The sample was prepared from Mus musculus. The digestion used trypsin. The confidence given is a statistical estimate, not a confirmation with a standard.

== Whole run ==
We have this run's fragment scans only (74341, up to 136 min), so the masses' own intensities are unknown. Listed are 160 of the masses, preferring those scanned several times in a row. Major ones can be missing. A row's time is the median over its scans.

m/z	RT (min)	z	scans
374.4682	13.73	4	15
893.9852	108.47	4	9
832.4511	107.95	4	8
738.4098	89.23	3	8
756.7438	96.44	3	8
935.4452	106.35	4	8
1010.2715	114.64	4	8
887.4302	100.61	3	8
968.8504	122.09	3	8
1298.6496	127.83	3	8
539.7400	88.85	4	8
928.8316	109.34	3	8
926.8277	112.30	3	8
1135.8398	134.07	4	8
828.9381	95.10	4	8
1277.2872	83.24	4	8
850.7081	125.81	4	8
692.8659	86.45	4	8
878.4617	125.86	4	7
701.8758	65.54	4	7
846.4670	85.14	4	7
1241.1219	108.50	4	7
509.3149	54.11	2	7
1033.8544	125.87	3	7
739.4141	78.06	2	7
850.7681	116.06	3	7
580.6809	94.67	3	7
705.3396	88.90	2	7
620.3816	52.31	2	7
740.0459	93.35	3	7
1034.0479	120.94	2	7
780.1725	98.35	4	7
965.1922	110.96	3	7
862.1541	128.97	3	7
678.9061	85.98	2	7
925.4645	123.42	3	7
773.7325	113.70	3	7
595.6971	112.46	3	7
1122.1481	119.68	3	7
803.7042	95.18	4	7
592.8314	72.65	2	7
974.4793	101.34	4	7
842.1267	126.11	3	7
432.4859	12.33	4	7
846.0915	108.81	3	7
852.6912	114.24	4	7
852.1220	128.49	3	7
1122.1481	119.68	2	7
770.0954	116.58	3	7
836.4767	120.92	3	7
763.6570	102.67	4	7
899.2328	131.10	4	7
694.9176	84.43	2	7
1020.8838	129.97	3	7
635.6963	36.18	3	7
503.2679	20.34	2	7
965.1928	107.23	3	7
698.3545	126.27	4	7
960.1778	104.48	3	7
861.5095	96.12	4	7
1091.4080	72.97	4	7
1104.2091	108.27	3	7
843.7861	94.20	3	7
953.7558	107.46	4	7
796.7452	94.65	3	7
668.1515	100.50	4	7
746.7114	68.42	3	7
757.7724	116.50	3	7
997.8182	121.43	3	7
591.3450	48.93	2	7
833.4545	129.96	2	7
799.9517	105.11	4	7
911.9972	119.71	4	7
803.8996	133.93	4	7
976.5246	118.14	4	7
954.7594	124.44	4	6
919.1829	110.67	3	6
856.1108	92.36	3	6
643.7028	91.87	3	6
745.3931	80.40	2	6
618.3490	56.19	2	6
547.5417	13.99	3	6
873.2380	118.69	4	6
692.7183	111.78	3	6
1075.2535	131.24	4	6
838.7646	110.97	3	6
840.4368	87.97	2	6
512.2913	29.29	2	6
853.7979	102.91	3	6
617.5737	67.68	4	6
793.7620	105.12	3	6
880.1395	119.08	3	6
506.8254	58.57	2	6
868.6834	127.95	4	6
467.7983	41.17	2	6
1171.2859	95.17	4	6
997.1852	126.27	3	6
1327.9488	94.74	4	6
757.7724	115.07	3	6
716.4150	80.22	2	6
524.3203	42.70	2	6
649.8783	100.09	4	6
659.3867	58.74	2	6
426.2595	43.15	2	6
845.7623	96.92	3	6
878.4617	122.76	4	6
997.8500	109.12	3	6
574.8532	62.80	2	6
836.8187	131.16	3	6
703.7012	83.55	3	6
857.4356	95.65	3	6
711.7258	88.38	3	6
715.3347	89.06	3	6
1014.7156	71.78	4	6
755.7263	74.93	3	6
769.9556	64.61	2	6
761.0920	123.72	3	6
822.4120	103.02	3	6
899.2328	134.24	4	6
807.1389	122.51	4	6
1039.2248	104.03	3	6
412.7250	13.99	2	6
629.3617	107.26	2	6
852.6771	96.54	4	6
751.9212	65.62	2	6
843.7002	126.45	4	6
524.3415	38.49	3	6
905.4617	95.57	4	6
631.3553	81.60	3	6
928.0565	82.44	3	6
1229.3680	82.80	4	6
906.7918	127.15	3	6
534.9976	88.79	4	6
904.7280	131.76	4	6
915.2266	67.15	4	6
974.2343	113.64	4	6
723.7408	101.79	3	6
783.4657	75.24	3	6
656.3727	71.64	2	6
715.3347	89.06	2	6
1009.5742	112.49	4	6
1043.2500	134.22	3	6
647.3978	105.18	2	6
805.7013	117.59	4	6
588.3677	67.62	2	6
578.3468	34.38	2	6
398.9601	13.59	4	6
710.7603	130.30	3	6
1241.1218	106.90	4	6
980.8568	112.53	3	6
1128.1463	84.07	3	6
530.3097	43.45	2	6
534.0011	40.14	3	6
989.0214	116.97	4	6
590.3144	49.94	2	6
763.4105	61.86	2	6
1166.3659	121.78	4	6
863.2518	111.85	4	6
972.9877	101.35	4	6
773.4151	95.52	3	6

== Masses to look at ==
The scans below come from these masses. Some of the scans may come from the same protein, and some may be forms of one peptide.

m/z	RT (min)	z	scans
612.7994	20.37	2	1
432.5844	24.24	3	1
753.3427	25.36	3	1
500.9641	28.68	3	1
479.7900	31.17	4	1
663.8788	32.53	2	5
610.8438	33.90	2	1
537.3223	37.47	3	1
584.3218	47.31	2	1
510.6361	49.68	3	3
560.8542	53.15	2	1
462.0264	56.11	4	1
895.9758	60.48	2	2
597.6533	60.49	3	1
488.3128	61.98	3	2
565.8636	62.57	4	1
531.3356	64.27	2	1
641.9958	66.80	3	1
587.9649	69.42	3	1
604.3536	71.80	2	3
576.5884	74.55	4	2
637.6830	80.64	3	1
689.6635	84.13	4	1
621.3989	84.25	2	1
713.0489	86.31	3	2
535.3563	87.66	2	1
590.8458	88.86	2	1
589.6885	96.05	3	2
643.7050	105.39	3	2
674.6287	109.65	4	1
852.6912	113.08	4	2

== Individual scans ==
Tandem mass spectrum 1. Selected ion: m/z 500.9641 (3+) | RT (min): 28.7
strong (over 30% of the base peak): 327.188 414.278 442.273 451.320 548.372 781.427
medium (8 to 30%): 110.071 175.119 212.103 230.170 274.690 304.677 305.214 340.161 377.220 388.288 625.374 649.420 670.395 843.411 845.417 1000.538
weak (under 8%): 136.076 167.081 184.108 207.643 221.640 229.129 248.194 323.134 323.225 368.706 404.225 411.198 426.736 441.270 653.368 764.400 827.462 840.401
Proposed peptide: [TMTpro]-HPNQATPK[TMTpro]
Reliability: almost certain, 99%
Source protein: Enhancer of mRNA-decapping protein 3 (Edc3, Q8K2D3)
Peak labels: 451.320: y1, 548.372: y2, 274.690: y2^2+, 649.420: y3, 442.273: b1, 221.640: b1^2+, 653.368: b3, 327.188: b3^2+, 781.427: b4, 426.736: b5^2+, 764.400: b4-NH3, 414.278: a1, 625.374: a3, 184.108: internal PN-CO, 212.103: internal PN, 340.161: internal PNQ, 411.198: internal PNQA, 110.071: Imm-H, 305.214: intact tag

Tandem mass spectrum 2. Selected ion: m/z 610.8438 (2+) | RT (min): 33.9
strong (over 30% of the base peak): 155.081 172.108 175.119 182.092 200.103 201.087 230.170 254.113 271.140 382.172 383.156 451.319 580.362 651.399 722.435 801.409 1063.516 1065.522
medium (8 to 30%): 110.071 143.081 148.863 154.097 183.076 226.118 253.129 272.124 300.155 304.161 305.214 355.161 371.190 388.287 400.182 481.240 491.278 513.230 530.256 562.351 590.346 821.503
Proposed peptide: QAAEVAAEK[TMTpro]
Reliability: almost certain, 99%
Source protein: Pre-mRNA-splicing factor RBM22 (Rbm22, Q8BHS3)
Peak labels: 451.319: y1, 580.362: y2, 651.399: y3, 722.435: y4, 821.503: y5, 200.103: b2, 271.140: b3, 400.182: b4, 562.351: y2-H2O, 182.092: b2-H2O, 183.076: b2-NH3, 253.129: b3-H2O, 254.113: b3-NH3, 382.172: b4-H2O, 383.156: b4-NH3, 481.240: b5-H2O, 172.108: a2, 143.081: internal AA, 201.087: internal AE, 272.124: internal AAE, 300.155: internal AEV, 371.190: internal AAEV, 305.214: intact tag

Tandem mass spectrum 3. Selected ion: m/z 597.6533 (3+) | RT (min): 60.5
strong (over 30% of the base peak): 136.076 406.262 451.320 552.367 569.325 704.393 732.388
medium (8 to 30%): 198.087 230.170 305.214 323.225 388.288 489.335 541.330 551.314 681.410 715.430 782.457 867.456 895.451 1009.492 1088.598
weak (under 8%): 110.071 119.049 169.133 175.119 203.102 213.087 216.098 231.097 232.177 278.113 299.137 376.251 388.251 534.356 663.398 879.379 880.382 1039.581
Proposed peptide: [TMTpro]-TYYYNTETK[TMTpro]
Reliability: almost certain, 99%
Source protein: Pre-mRNA-processing factor 40 homolog A (Prpf40a, Q9R1C7)
Peak labels: 451.320: y1, 552.367: y2, 681.410: y3, 782.457: y4, 406.262: b1, 569.325: b2, 732.388: b3, 895.451: b4, 1009.492: b5, 534.356: y2-H2O, 663.398: y3-H2O, 551.314: b2-H2O, 541.330: a2, 704.393: a3, 867.456: a4, 198.087: internal NT-H2O, 203.102: internal TE-CO, 213.087: internal TE-H2O, 216.098: internal NT, 231.097: internal TE, 278.113: internal YN, 136.076: Imm-Y, 305.214: intact tag

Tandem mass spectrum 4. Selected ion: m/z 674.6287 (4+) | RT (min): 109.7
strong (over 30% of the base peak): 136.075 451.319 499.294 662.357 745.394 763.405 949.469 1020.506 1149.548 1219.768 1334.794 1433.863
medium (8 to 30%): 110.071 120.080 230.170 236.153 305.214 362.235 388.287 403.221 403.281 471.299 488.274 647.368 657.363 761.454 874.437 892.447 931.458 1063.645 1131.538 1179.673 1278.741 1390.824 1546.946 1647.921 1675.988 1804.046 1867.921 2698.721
Proposed peptide: [TMTpro]-GHYTEGAELVDSVLDVVRK[TMTpro]
Reliability: almost certain, 99%
Source protein: Tubulin beta-5 chain (Tubb5, P99024) (or a close relative)
Peak labels: 451.319: y1, 403.281: y4^2+, 1219.768: y8, 1334.794: y9, 1433.863: y10, 1546.946: y11, 1675.988: y12, 1804.046: y14, 362.235: b1, 499.294: b2, 662.357: b3, 763.405: b4, 892.447: b5, 949.469: b6, 1020.506: b7, 1149.548: b8, 745.394: b4-H2O, 874.437: b5-H2O, 931.458: b6-H2O, 1131.538: b8-H2O, 471.299: a2, 110.071: Imm-H, 136.075: Imm-Y, 305.214: intact tag

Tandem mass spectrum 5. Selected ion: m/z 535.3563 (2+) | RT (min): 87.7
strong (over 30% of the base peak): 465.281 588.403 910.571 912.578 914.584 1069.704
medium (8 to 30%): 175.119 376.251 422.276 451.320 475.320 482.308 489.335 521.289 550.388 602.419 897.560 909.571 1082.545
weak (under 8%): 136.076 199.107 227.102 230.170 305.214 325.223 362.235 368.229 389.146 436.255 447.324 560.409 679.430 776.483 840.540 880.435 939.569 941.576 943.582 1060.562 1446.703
Proposed peptide: [TMTpro]-GLLPPLR
Reliability: highly likely, 90%
Source protein: RNA-binding protein 42 (Rbm42, Q91V81)
Peak labels: 175.119: y1, 482.308: y4, 362.235: b1, 475.320: b2, 588.403: b3, 368.229: y3-NH3, 465.281: y4-NH3, 447.324: a2, 560.409: a3, 1069.704: p, 305.214: intact tag

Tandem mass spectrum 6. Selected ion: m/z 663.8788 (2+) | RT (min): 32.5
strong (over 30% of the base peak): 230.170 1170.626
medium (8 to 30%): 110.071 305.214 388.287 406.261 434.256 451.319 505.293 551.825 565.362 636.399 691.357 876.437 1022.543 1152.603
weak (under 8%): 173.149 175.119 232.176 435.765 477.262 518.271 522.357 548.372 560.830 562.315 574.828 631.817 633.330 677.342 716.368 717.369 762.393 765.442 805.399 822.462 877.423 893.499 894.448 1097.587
Proposed peptide: [TMTpro]-EAGEANK[TMTpro]
Reliability: almost certain, 99%
Source protein: Nucleoprotein TPR (Tpr, F6ZDS4)
Peak labels: 451.319: y1, 565.362: y2, 636.399: y3, 765.442: y4, 822.462: y5, 893.499: y6, 434.256: b1, 505.293: b2, 562.315: b3, 691.357: b4, 762.393: b5, 876.437: b6, 406.261: a1, 305.214: intact tag

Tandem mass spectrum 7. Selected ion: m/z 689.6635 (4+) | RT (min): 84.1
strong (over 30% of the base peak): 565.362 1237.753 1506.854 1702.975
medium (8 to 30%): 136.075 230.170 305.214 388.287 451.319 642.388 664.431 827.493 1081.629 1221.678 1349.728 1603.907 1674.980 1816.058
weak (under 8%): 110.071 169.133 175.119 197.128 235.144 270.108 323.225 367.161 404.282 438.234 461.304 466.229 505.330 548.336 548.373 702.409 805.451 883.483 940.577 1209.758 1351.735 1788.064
Proposed peptide: [TMTpro]-VTHYK[TMTpro]PGDPVILYVNK[TMTpro]
Reliability: almost certain, 99%
Source protein: Transmembrane 9 superfamily member 1 (Tm9sf1, Q9DBU0)
Peak labels: 451.319: y1, 565.362: y2, 664.431: y3, 827.493: y4, 940.577: y5, 404.282: b1, 505.330: b2, 642.388: b3, 805.451: b4, 1237.753: b5, 1506.854: b8, 1603.907: b9, 1702.975: b10, 1816.058: b11, 548.336: y2-NH3, 702.409: y10-H2O^2+, 1209.758: a5, 1674.980: a10, 1788.064: a11, 169.133: internal PV-CO, 197.128: internal PV, 270.108: internal PGD, 367.161: internal PGDP, 466.229: internal PGDPV, 110.071: Imm-H, 136.075: Imm-Y, 305.214: intact tag

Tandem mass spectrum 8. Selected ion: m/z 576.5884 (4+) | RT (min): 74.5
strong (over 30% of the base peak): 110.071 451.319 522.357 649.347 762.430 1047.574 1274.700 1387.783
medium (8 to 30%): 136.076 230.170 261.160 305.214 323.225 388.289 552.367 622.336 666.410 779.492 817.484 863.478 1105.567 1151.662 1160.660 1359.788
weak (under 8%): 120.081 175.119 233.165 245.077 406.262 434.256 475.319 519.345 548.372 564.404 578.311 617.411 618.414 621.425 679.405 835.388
Proposed peptide: [TMTpro]-RQLDTEINLHLNTK[TMTpro]
Reliability: almost certain, 99%
Source protein: Nucleoprotein TPR (Tpr, F6ZDS4)
Peak labels: 451.319: y1, 552.367: y2, 666.410: y3, 779.492: y4, 817.484: b4, 1047.574: b6, 1160.660: b7, 1274.700: b8, 1387.783: b9, 1359.788: a9, 110.071: Imm-H, 305.214: intact tag
Likely co-fragmented peptide: [TMTpro]-ESGALVDEVAK[TMTpro], 3+, precursor 576.00. Ions: 522.357: y2, 578.311: b3, 621.425: y3, 649.347: b4, 762.430: b5, 1105.567: b8

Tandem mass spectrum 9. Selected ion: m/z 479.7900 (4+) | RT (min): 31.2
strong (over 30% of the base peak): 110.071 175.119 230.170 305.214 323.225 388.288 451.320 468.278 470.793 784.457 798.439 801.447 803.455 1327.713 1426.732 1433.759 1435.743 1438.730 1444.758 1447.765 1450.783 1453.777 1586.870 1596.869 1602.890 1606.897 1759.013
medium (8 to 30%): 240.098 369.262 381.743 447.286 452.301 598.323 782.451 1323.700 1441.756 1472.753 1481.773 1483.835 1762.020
Proposed peptide: [TMTpro]-K[TMTpro]QEEADRK[TMTpro]
Reliability: highly likely, 90%
Source protein: Caldesmon 1 (Cald1, E9QA15)
Peak labels: 451.320: y1, 369.262: b1^2+, 305.214: intact tag

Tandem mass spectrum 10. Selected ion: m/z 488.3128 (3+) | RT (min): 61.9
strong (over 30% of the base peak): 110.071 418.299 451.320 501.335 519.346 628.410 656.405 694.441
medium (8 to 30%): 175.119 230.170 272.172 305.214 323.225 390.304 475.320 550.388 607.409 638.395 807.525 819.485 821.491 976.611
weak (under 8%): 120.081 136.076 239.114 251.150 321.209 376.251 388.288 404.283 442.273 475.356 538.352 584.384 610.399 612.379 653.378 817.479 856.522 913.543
Proposed peptide: [TMTpro]-ITHLSGVK[TMTpro]
Reliability: almost certain, 99%
Source protein: Nucleoprotein TPR (Tpr, F6ZDS4)
Peak labels: 451.320: y1, 550.388: y2, 607.409: y3, 694.441: y4, 807.525: y5, 418.299: b1, 519.346: b2, 656.405: b3, 856.522: b5, 913.543: b6, 501.335: b2-H2O, 638.395: b3-H2O, 390.304: a1, 628.410: a3, 239.114: internal TH, 251.150: internal HL, 110.071: Imm-H, 305.214: intact tag

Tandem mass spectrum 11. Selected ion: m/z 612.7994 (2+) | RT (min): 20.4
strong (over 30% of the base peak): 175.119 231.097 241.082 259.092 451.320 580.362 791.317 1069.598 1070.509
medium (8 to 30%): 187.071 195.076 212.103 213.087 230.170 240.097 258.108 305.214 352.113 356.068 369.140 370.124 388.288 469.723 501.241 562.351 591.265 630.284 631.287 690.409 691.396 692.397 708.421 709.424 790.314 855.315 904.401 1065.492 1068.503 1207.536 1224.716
Proposed peptide: EEEEQEK[TMTpro]
Reliability: almost certain, 98%
Source protein: Caldesmon 1 (Cald1, E9QA15)
Peak labels: 451.320: y1, 580.362: y2, 708.421: y3, 259.092: b2, 562.351: y2-H2O, 690.409: y3-H2O, 691.396: y3-NH3, 241.082: b2-H2O, 370.124: b3-H2O, 231.097: a2, 305.214: intact tag

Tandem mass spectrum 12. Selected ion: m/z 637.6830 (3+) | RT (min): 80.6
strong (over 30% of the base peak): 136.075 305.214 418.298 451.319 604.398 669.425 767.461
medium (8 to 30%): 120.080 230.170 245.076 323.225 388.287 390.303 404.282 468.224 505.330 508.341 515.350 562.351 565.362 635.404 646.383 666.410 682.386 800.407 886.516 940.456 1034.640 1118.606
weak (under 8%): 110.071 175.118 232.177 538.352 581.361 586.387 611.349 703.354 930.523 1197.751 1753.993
Proposed peptide: [TMTpro]-ISVYYN[Deamidated]EATGGK[TMTpro]
Reliability: highly likely, 95%
Source protein: Tubulin beta-5 chain (Tubb5, P99024)
Peak labels: 451.319: y1, 508.341: y2, 565.362: y3, 666.410: y4, 418.298: b1, 505.330: b2, 604.398: b3, 767.461: b4, 930.523: b5, 586.387: b3-H2O, 390.303: a1, 245.076: internal N[Deamidated]E, 136.075: Imm-Y, 305.214: intact tag

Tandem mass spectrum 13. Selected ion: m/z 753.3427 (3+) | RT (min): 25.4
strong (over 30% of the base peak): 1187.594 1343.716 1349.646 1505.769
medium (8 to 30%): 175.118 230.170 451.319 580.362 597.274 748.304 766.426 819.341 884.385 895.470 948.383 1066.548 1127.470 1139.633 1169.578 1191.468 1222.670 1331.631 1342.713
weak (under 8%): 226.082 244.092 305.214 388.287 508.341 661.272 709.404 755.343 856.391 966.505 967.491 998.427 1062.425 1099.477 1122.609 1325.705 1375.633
Proposed peptide: RM[Oxidation]QNDSAENETAEGEEK[TMTpro]
Reliability: almost certain, 99%
Source protein: Caldesmon 1 (Cald1, E9QA15)
Peak labels: 451.319: y1, 580.362: y2, 709.404: y3, 766.426: y4, 895.470: y5, 966.505: y6, 661.272: b5, 748.304: b6, 819.341: b7, 948.383: b8, 1062.425: b9, 1191.468: b10, 597.274: b5-CH4SO, 755.343: b7-CH4SO, 884.385: b8-CH4SO, 998.427: b9-CH4SO, 1127.470: b10-CH4SO, 305.214: intact tag

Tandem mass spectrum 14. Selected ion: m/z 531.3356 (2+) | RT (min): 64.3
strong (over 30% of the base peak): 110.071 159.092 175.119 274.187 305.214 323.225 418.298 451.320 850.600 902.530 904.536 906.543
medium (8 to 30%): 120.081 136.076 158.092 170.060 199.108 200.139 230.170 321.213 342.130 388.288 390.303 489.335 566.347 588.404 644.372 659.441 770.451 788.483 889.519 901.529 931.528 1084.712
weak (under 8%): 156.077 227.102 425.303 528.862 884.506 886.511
Proposed peptide: [TMTpro]-LAVAEVR
Reliability: highly likely, 85%
Not ruled out: something unlisted, less likely, 15%
Source protein: Nucleoprotein TPR (Tpr, F6ZDS4)
Peak labels: 175.119: y1, 274.187: y2, 644.372: y6, 418.298: b1, 489.335: b2, 588.404: b3, 659.441: b4, 788.483: b5, 158.092: y1-NH3, 390.303: a1, 305.214: intact tag

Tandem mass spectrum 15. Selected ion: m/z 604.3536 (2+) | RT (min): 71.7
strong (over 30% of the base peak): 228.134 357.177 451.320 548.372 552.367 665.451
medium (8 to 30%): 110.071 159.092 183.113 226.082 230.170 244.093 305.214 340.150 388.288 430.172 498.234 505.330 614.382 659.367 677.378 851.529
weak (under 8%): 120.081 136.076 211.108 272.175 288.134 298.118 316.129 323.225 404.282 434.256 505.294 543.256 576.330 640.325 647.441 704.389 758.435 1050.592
Proposed peptide: INEWLTK[TMTpro]
Reliability: almost certain, 98%
Source protein: Caldesmon 1 (Cald1, E9QA15)
Peak labels: 451.320: y1, 552.367: y2, 665.451: y3, 851.529: y4, 228.134: b2, 357.177: b3, 543.256: b4, 647.441: y3-H2O, 211.108: b2-NH3, 340.150: b3-NH3, 226.082: internal NE-H2O, 244.093: internal NE, 288.134: internal EW-CO, 298.118: internal EW-H2O, 316.129: internal EW, 430.172: internal NEW, 159.092: Imm-W, 305.214: intact tag

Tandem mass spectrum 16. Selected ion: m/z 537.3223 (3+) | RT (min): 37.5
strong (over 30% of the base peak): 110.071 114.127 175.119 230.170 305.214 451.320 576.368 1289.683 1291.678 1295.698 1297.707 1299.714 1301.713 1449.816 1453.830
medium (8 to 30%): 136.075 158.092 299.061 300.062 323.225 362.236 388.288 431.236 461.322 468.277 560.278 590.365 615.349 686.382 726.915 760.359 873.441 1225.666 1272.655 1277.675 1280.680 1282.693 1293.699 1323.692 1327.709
Proposed peptide: [TMTpro]-K[TMTpro]LAEEQQR
Reliability: almost certain, 99%
Source protein: Nucleolar transcription factor 1 (Ubtf, P25976)
Peak labels: 175.119: y1, 431.236: y3, 560.278: y4, 760.359: y6, 873.441: y7, 461.322: b3^2+, 590.365: b5^2+, 158.092: y1-NH3, 305.214: intact tag

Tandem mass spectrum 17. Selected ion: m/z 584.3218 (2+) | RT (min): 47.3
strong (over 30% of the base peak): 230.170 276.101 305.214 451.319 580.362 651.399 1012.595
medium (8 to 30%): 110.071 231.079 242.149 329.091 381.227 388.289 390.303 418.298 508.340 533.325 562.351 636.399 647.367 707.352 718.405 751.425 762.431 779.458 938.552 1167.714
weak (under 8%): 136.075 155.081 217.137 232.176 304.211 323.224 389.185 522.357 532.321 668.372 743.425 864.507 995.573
Proposed peptide: SGMLQAEK[TMTpro]
Reliability: almost certain, 99%
Source protein: Nucleoprotein TPR (Tpr, F6ZDS4)
Peak labels: 451.319: y1, 580.362: y2, 651.399: y3, 779.458: y4, 276.101: b3, 389.185: b4, 562.351: y2-H2O, 762.431: y4-NH3, 381.227: y4-H2O^2+, 305.214: intact tag

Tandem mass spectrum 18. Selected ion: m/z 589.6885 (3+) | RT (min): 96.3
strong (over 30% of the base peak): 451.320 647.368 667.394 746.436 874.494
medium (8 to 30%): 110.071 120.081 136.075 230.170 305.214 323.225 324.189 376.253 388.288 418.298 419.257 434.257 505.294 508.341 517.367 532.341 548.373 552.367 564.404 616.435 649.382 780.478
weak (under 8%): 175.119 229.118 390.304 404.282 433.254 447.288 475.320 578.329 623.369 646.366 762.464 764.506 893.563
Proposed peptide: [TMTpro]-NLDVQLLDTK[TMTpro]
Reliability: almost certain, 99%
Source protein: Nucleoprotein TPR (Tpr, F6ZDS4)
Peak labels: 451.320: y1, 552.367: y2, 667.394: y3, 780.478: y4, 893.563: y5, 447.288: y5^2+, 419.257: b1, 532.341: b2, 647.368: b3, 746.436: b4, 874.494: b5, 649.382: y3-H2O, 762.464: y4-H2O, 229.118: internal LD, 305.214: intact tag

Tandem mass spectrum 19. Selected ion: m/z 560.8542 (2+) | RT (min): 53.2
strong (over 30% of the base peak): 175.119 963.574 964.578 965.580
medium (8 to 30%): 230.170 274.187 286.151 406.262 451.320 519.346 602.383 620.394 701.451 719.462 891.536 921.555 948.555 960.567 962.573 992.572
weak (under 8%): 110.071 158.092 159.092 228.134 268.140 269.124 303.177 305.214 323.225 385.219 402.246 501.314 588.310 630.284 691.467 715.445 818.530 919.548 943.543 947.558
Proposed peptide: [TMTpro]-TITVVQR
Reliability: almost certain, 99%
Source protein: Pre-mRNA-splicing factor RBM22 (Rbm22, Q8BHS3)
Peak labels: 175.119: y1, 303.177: y2, 402.246: y3, 501.314: y4, 715.445: y6, 406.262: b1, 519.346: b2, 620.394: b3, 719.462: b4, 818.530: b5, 158.092: y1-NH3, 286.151: y2-NH3, 385.219: y3-NH3, 602.383: b3-H2O, 701.451: b4-H2O, 691.467: a4, 305.214: intact tag

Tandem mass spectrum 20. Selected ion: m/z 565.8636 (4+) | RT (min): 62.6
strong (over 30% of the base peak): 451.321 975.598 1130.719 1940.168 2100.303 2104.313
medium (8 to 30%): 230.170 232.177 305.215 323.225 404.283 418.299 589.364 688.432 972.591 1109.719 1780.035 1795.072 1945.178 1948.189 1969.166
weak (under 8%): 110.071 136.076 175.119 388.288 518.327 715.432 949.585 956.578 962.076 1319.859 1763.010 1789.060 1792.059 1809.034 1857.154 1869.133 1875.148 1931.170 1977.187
Proposed peptide: [TMTpro]-VNAVPRPIPEK[TMTpro]K[TMTpro]
Reliability: highly likely, 90%
Source protein: Transmembrane 9 superfamily member 3 (Tm9sf3, Q9ET30)
Peak labels: 451.321: y1, 1109.719: y4, 1319.859: y6, 1857.154: y11, 404.283: b1, 518.327: b2, 589.364: b3, 688.432: b4, 1130.719: p^2+, 305.215: intact tag

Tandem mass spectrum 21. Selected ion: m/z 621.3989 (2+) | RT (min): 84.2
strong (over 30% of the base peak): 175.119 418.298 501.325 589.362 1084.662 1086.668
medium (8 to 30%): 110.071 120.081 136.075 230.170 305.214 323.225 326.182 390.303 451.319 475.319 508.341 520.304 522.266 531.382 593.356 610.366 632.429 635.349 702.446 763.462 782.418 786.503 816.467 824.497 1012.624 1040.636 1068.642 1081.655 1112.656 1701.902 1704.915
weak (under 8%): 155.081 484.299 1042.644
Proposed peptide: [TMTpro]-LLTPGLPAR
Reliability: almost certain, 99%
Source protein: Growth/differentiation factor 10 (Gdf10, P97737)
Peak labels: 175.119: y1, 610.366: y6, 824.497: y8, 418.298: b1, 531.382: b2, 632.429: b3, 786.503: b5, 326.182: y3-NH3, 390.303: a1, 305.214: intact tag

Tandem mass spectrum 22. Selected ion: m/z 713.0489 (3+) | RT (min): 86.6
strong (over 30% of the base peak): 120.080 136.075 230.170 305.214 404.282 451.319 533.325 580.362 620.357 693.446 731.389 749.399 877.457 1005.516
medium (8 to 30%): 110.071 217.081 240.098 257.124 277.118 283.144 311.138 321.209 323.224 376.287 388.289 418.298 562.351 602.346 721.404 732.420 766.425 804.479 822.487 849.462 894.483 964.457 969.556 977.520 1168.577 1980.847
Proposed peptide: [TMTpro]-VESEQQYFEIEK[TMTpro]
Reliability: almost certain, 99%
Source protein: Nucleoprotein TPR (Tpr, F6ZDS4)
Peak labels: 451.319: y1, 580.362: y2, 693.446: y3, 822.487: y4, 969.556: y5, 404.282: b1, 533.325: b2, 620.357: b3, 749.399: b4, 877.457: b5, 1005.516: b6, 1168.577: b7, 562.351: y2-H2O, 804.479: y4-H2O, 602.346: b3-H2O, 731.389: b4-H2O, 376.287: a1, 721.404: a4, 849.462: a5, 977.520: a6, 217.081: internal ES, 257.124: internal QQ, 277.118: internal FE, 283.144: internal YF-CO, 311.138: internal YF, 120.080: Imm-F, 136.075: Imm-Y, 305.214: intact tag

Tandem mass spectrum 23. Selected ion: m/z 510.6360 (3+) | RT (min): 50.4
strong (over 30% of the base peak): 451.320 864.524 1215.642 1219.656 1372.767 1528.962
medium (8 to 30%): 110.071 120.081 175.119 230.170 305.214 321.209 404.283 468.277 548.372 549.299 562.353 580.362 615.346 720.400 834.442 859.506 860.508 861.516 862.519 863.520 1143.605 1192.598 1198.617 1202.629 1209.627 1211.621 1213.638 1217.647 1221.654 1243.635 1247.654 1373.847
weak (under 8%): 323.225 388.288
Proposed peptide: [TMTpro]-FRENVEK[TMTpro]
Reliability: highly likely, 90%
Source protein: Transmembrane 9 superfamily member 1 (Tm9sf1, Q9DBU0)
Peak labels: 451.320: y1, 580.362: y2, 562.353: y2-H2O, 720.400: b3-NH3, 834.442: b4-NH3, 120.081: Imm-F, 305.214: intact tag

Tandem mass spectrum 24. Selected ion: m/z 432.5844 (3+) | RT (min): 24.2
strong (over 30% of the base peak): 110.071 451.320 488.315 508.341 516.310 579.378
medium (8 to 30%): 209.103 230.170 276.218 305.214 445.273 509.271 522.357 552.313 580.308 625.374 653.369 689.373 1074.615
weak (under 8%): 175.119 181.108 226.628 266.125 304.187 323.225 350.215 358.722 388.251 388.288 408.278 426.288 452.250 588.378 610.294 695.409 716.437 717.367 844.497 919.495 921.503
Proposed peptide: [TMTpro]-M[Oxidation]GAHAGK[TMTpro]
Reliability: almost certain, 99%
Source protein: Pre-mRNA-splicing factor RBM22 (Rbm22, Q8BHS3)
Peak labels: 451.320: y1, 508.341: y2, 579.378: y3, 716.437: y4, 358.722: y4^2+, 844.497: y6, 452.250: b1, 509.271: b2, 580.308: b3, 717.367: b4, 445.273: b2-CH4SO, 516.310: b3-CH4SO, 653.369: b4-CH4SO, 552.313: a3, 689.373: a4, 181.108: internal AH-CO, 209.103: internal AH, 266.125: internal GAH, 110.071: Imm-H, 305.214: intact tag

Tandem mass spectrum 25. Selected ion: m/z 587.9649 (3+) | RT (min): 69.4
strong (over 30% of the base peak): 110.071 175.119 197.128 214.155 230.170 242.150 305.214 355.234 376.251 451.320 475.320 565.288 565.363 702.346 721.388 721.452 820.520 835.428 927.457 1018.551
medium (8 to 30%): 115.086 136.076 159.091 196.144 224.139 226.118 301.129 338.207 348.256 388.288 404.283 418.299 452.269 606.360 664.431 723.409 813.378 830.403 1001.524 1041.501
Proposed peptide: [TMTpro]-AVMDNPQHGFWR
Reliability: almost certain, 99%
Source protein: Torsin-2A (Tor2a, Q8R1J9)
Peak labels: 175.119: y1, 565.288: y4, 702.346: y5, 830.403: y6, 927.457: y7, 1041.501: y8, 376.251: b1, 475.320: b2, 606.360: b3, 721.388: b4, 835.428: b5, 813.378: y6-NH3, 348.256: a1, 226.118: internal PQ, 110.071: Imm-H, 159.091: Imm-W, 305.214: intact tag

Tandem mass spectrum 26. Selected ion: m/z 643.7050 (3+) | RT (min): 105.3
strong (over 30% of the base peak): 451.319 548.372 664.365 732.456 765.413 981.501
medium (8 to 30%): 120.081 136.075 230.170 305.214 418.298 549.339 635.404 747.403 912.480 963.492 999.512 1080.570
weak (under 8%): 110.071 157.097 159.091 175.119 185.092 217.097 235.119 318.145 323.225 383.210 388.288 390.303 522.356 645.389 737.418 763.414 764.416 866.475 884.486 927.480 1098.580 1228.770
Proposed peptide: [TMTpro]-IMN[Deamidated]TFSVVPSPK[TMTpro]
Reliability: almost certain, 99%
Source protein: Tubulin beta-5 chain (Tubb5, P99024) (or a close relative)
Peak labels: 451.319: y1, 548.372: y2, 635.404: y3, 732.456: y4, 418.298: b1, 549.339: b2, 664.365: b3, 765.413: b4, 912.480: b5, 999.512: b6, 1098.580: b7, 747.403: b4-H2O, 981.501: b6-H2O, 1080.570: b7-H2O, 390.303: a1, 737.418: a4, 884.486: a5, 157.097: internal PS-CO, 185.092: internal PS, 120.081: Imm-F, 305.214: intact tag

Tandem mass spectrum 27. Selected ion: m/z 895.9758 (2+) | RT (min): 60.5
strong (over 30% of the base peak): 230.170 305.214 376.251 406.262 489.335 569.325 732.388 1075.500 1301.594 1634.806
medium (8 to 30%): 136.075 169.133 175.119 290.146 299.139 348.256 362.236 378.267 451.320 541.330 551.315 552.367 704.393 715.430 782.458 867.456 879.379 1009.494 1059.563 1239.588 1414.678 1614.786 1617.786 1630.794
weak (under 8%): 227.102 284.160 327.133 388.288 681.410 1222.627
Same neutral mass as scan 3, at another charge and at about the same time. Shared peaks include that scan's b1, b2, b3, b5, y1, y2, y3 and y4.
Proposed peptide: [TMTpro]-TYYYNTETK[TMTpro]
Reliability: almost certain, 99%
Source protein: Pre-mRNA-processing factor 40 homolog A (Prpf40a, Q9R1C7)
Peak labels: 451.320: y1, 552.367: y2, 681.410: y3, 782.458: y4, 1059.563: y6, 1222.627: y7, 406.262: b1, 569.325: b2, 732.388: b3, 1009.494: b5, 1239.588: b7, 551.315: b2-H2O, 378.267: a1, 541.330: a2, 704.393: a3, 136.075: Imm-Y, 305.214: intact tag

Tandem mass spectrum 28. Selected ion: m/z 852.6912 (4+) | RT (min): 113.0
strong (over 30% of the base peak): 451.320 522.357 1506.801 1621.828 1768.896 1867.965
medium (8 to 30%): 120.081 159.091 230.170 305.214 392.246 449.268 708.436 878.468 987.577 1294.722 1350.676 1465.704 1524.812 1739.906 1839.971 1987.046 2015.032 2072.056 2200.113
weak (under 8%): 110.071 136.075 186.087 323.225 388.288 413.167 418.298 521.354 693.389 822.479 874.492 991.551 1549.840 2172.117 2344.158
Proposed peptide: [TMTpro]-SGPFGQIFRPDN[Deamidated]FVFGQSGAGNNWAK[TMTpro]
Reliability: almost certain, 98%
Source protein: Tubulin beta-5 chain (Tubb5, P99024) (or a close relative)
Peak labels: 451.320: y1, 522.357: y2, 708.436: y3, 822.479: y4, 392.246: b1, 449.268: b2, 693.389: b4, 878.468: b6, 991.551: b7, 1294.722: b9, 1506.801: b11, 1621.828: b12, 1768.896: b13, 1867.965: b14, 2015.032: b15, 2072.056: b16, 2200.113: b17, 2344.158: b19, 1839.971: a14, 1987.046: a15, 2172.117: a17, 186.087: internal GQ, 120.081: Imm-F, 159.091: Imm-W, 305.214: intact tag

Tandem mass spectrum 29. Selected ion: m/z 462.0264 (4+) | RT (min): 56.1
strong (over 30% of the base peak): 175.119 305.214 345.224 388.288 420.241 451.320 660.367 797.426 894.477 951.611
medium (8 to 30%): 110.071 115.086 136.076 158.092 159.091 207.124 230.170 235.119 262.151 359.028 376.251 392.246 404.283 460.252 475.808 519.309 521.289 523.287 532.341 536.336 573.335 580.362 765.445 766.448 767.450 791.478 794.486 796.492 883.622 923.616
Proposed peptide: [TMTpro]-DVK[TMTpro]PHSLDGLR
Reliability: almost certain, 99%
Source protein: Transmembrane 9 superfamily member 1 (Tm9sf1, Q9DBU0)
Peak labels: 175.119: y1, 345.224: y3, 460.252: y4, 573.335: y5, 660.367: y6, 797.426: y7, 894.477: y8, 420.241: b1, 519.309: b2, 951.611: b3, 158.092: y1-NH3, 392.246: a1, 923.616: a3, 207.124: internal PH-CO, 235.119: internal PH, 110.071: Imm-H, 305.214: intact tag

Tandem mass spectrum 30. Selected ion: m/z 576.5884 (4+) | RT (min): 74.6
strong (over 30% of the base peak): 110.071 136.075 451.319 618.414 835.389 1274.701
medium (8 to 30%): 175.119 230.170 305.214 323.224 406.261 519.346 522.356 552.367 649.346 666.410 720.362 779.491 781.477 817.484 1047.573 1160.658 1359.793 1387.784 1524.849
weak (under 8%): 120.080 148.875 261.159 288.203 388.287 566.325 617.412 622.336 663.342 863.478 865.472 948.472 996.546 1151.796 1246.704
Same precursor as scan 8 and at about the same time. The peaks in common include scan 8's b6, b7, b8, b9, y1, y2, y3 and y4.
Proposed peptide: [TMTpro]-RQLDTEINLHLNTK[TMTpro]
Reliability: almost certain, 99%
Source protein: Nucleoprotein TPR (Tpr, F6ZDS4)
Peak labels: 451.319: y1, 552.367: y2, 666.410: y3, 779.491: y4, 817.484: b4, 1047.573: b6, 1160.658: b7, 1274.701: b8, 1387.784: b9, 1524.849: b10, 1246.704: a8, 1359.793: a9, 110.071: Imm-H, 305.214: intact tag

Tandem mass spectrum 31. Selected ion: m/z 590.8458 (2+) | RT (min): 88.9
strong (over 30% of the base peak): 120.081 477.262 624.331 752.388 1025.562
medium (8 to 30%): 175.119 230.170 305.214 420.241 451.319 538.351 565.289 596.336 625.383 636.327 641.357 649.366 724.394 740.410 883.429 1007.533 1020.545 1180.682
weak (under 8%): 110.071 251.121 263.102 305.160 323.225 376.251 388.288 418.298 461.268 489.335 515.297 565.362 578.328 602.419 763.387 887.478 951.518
Proposed peptide: [TMTpro]-LC[Carbamidomethyl]APLFR
Reliability: highly likely, 95%
Source protein: Sterol O-acyltransferase 1 (Soat1, Q61263)
Peak labels: 175.119: y1, 763.387: y6, 418.298: b1, 578.328: b2, 649.366: b3, 305.160: y2-NH3, 515.297: y4-NH3, 1180.682: p, 120.081: Imm-F, 305.214: intact tag

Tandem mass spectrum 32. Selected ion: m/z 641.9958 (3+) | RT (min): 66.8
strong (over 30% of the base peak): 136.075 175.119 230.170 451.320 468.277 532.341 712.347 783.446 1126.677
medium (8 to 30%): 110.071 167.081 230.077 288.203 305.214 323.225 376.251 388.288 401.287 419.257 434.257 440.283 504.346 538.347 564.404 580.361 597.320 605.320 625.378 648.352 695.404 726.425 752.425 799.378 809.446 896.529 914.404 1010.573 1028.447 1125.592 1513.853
Proposed peptide: [TMTpro]-YEDSN[Deamidated]NLGTSHLLR
Reliability: almost certain, 99%
Source protein: Cytochrome b-c1 complex subunit 2, mitochondrial (Uqcrc2, Q9DB77)
Peak labels: 175.119: y1, 288.203: y2, 401.287: y3, 538.347: y4, 625.378: y5, 726.425: y6, 783.446: y7, 896.529: y8, 1010.573: y9, 1125.592: y10, 468.277: b1, 597.320: b2, 712.347: b3, 799.378: b4, 914.404: b5, 1028.447: b6, 440.283: a1, 230.077: internal N[Deamidated]N, 110.071: Imm-H, 136.075: Imm-Y, 305.214: intact tag

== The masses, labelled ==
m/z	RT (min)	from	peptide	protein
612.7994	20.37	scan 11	EEEEQEK[TMTpro]	Cald1
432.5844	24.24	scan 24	[TMTpro]-M[Oxidation]GAHAGK[TMTpro]	Rbm22
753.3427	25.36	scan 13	RM[Oxidation]QNDSAENETAEGEEK[TMTpro]	Cald1
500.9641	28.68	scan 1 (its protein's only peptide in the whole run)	[TMTpro]-HPNQATPK[TMTpro]	Edc3 (rests on one peptide)
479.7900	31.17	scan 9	[TMTpro]-K[TMTpro]QEEADRK[TMTpro]	Cald1
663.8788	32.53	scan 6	[TMTpro]-EAGEANK[TMTpro]	Tpr
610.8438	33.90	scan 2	QAAEVAAEK[TMTpro]	Rbm22
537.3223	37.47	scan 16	[TMTpro]-K[TMTpro]LAEEQQR	Ubtf
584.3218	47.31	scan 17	SGMLQAEK[TMTpro]	Tpr
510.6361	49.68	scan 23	[TMTpro]-FRENVEK[TMTpro]	Tm9sf1
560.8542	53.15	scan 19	[TMTpro]-TITVVQR	Rbm22
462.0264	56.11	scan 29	[TMTpro]-DVK[TMTpro]PHSLDGLR	Tm9sf1
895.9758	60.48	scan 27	[TMTpro]-TYYYNTETK[TMTpro]	Prpf40a
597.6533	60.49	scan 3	[TMTpro]-TYYYNTETK[TMTpro]	Prpf40a
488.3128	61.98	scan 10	[TMTpro]-ITHLSGVK[TMTpro]	Tpr
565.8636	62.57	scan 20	[TMTpro]-VNAVPRPIPEK[TMTpro]K[TMTpro]	Tm9sf3
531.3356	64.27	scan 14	[TMTpro]-LAVAEVR	Tpr
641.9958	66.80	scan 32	[TMTpro]-YEDSN[Deamidated]NLGTSHLLR	Uqcrc2
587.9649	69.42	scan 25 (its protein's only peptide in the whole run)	[TMTpro]-AVMDNPQHGFWR	Tor2a (rests on one peptide)
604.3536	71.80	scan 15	INEWLTK[TMTpro]	Cald1
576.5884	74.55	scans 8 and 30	[TMTpro]-RQLDTEINLHLNTK[TMTpro]	Tpr
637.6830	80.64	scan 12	[TMTpro]-ISVYYN[Deamidated]EATGGK[TMTpro]	Tubb5
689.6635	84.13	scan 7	[TMTpro]-VTHYK[TMTpro]PGDPVILYVNK[TMTpro]	Tm9sf1
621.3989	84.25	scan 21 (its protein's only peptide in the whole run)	[TMTpro]-LLTPGLPAR	Gdf10 (rests on one peptide)
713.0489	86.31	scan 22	[TMTpro]-VESEQQYFEIEK[TMTpro]	Tpr
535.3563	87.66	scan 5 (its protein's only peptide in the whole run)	[TMTpro]-GLLPPLR	Rbm42 (rests on one peptide)
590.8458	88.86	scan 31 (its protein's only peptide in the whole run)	[TMTpro]-LC[Carbamidomethyl]APLFR	Soat1 (rests on one peptide)
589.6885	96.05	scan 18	[TMTpro]-NLDVQLLDTK[TMTpro]	Tpr
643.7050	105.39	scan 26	[TMTpro]-IMN[Deamidated]TFSVVPSPK[TMTpro]	Tubb5 (or a close relative)
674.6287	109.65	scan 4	[TMTpro]-GHYTEGAELVDSVLDVVRK[TMTpro]	Tubb5 (or a close relative)
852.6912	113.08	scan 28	[TMTpro]-SGPFGQIFRPDN[Deamidated]FVFGQSGAGNNWAK[TMTpro]	Tubb5 (or a close relative)

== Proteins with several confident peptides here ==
- Scans 2, 19 and 24: 3 peptides of Pre-mRNA-splicing factor RBM22 (Rbm22, Q8BHS3). These scans cover residues 260-266, 278-286 and 410-416 of its 420 residues.
- Scans 4, 12, 26 and 28: 4 peptides of Tubulin beta-5 chain (Tubb5, P99024). These scans cover residues 47-58, 78-122 and 163-174 of its 444 residues. 3 of the peptides could also come from a close relative.
- Scans 6, 8, 10, 14, 17, 18, 22 and 30: 7 peptides of Nucleoprotein TPR (Tpr, F6ZDS4). These scans cover residues 122-133, 390-396, 848-854, 942-965, 1392-1399 and 1634-1641 of its 2431 residues.
- Scans 7, 23 and 29: 3 peptides of Transmembrane 9 superfamily member 1 (Tm9sf1, Q9DBU0). These scans cover residues 33-48, 97-103 and 183-193 of its 606 residues.
- Scans 9, 11, 13 and 15: 4 peptides of Caldesmon 1 (Cald1, E9QA15). These scans cover residues 136-152, 189-195, 563-570 and 721-727 of its 768 residues.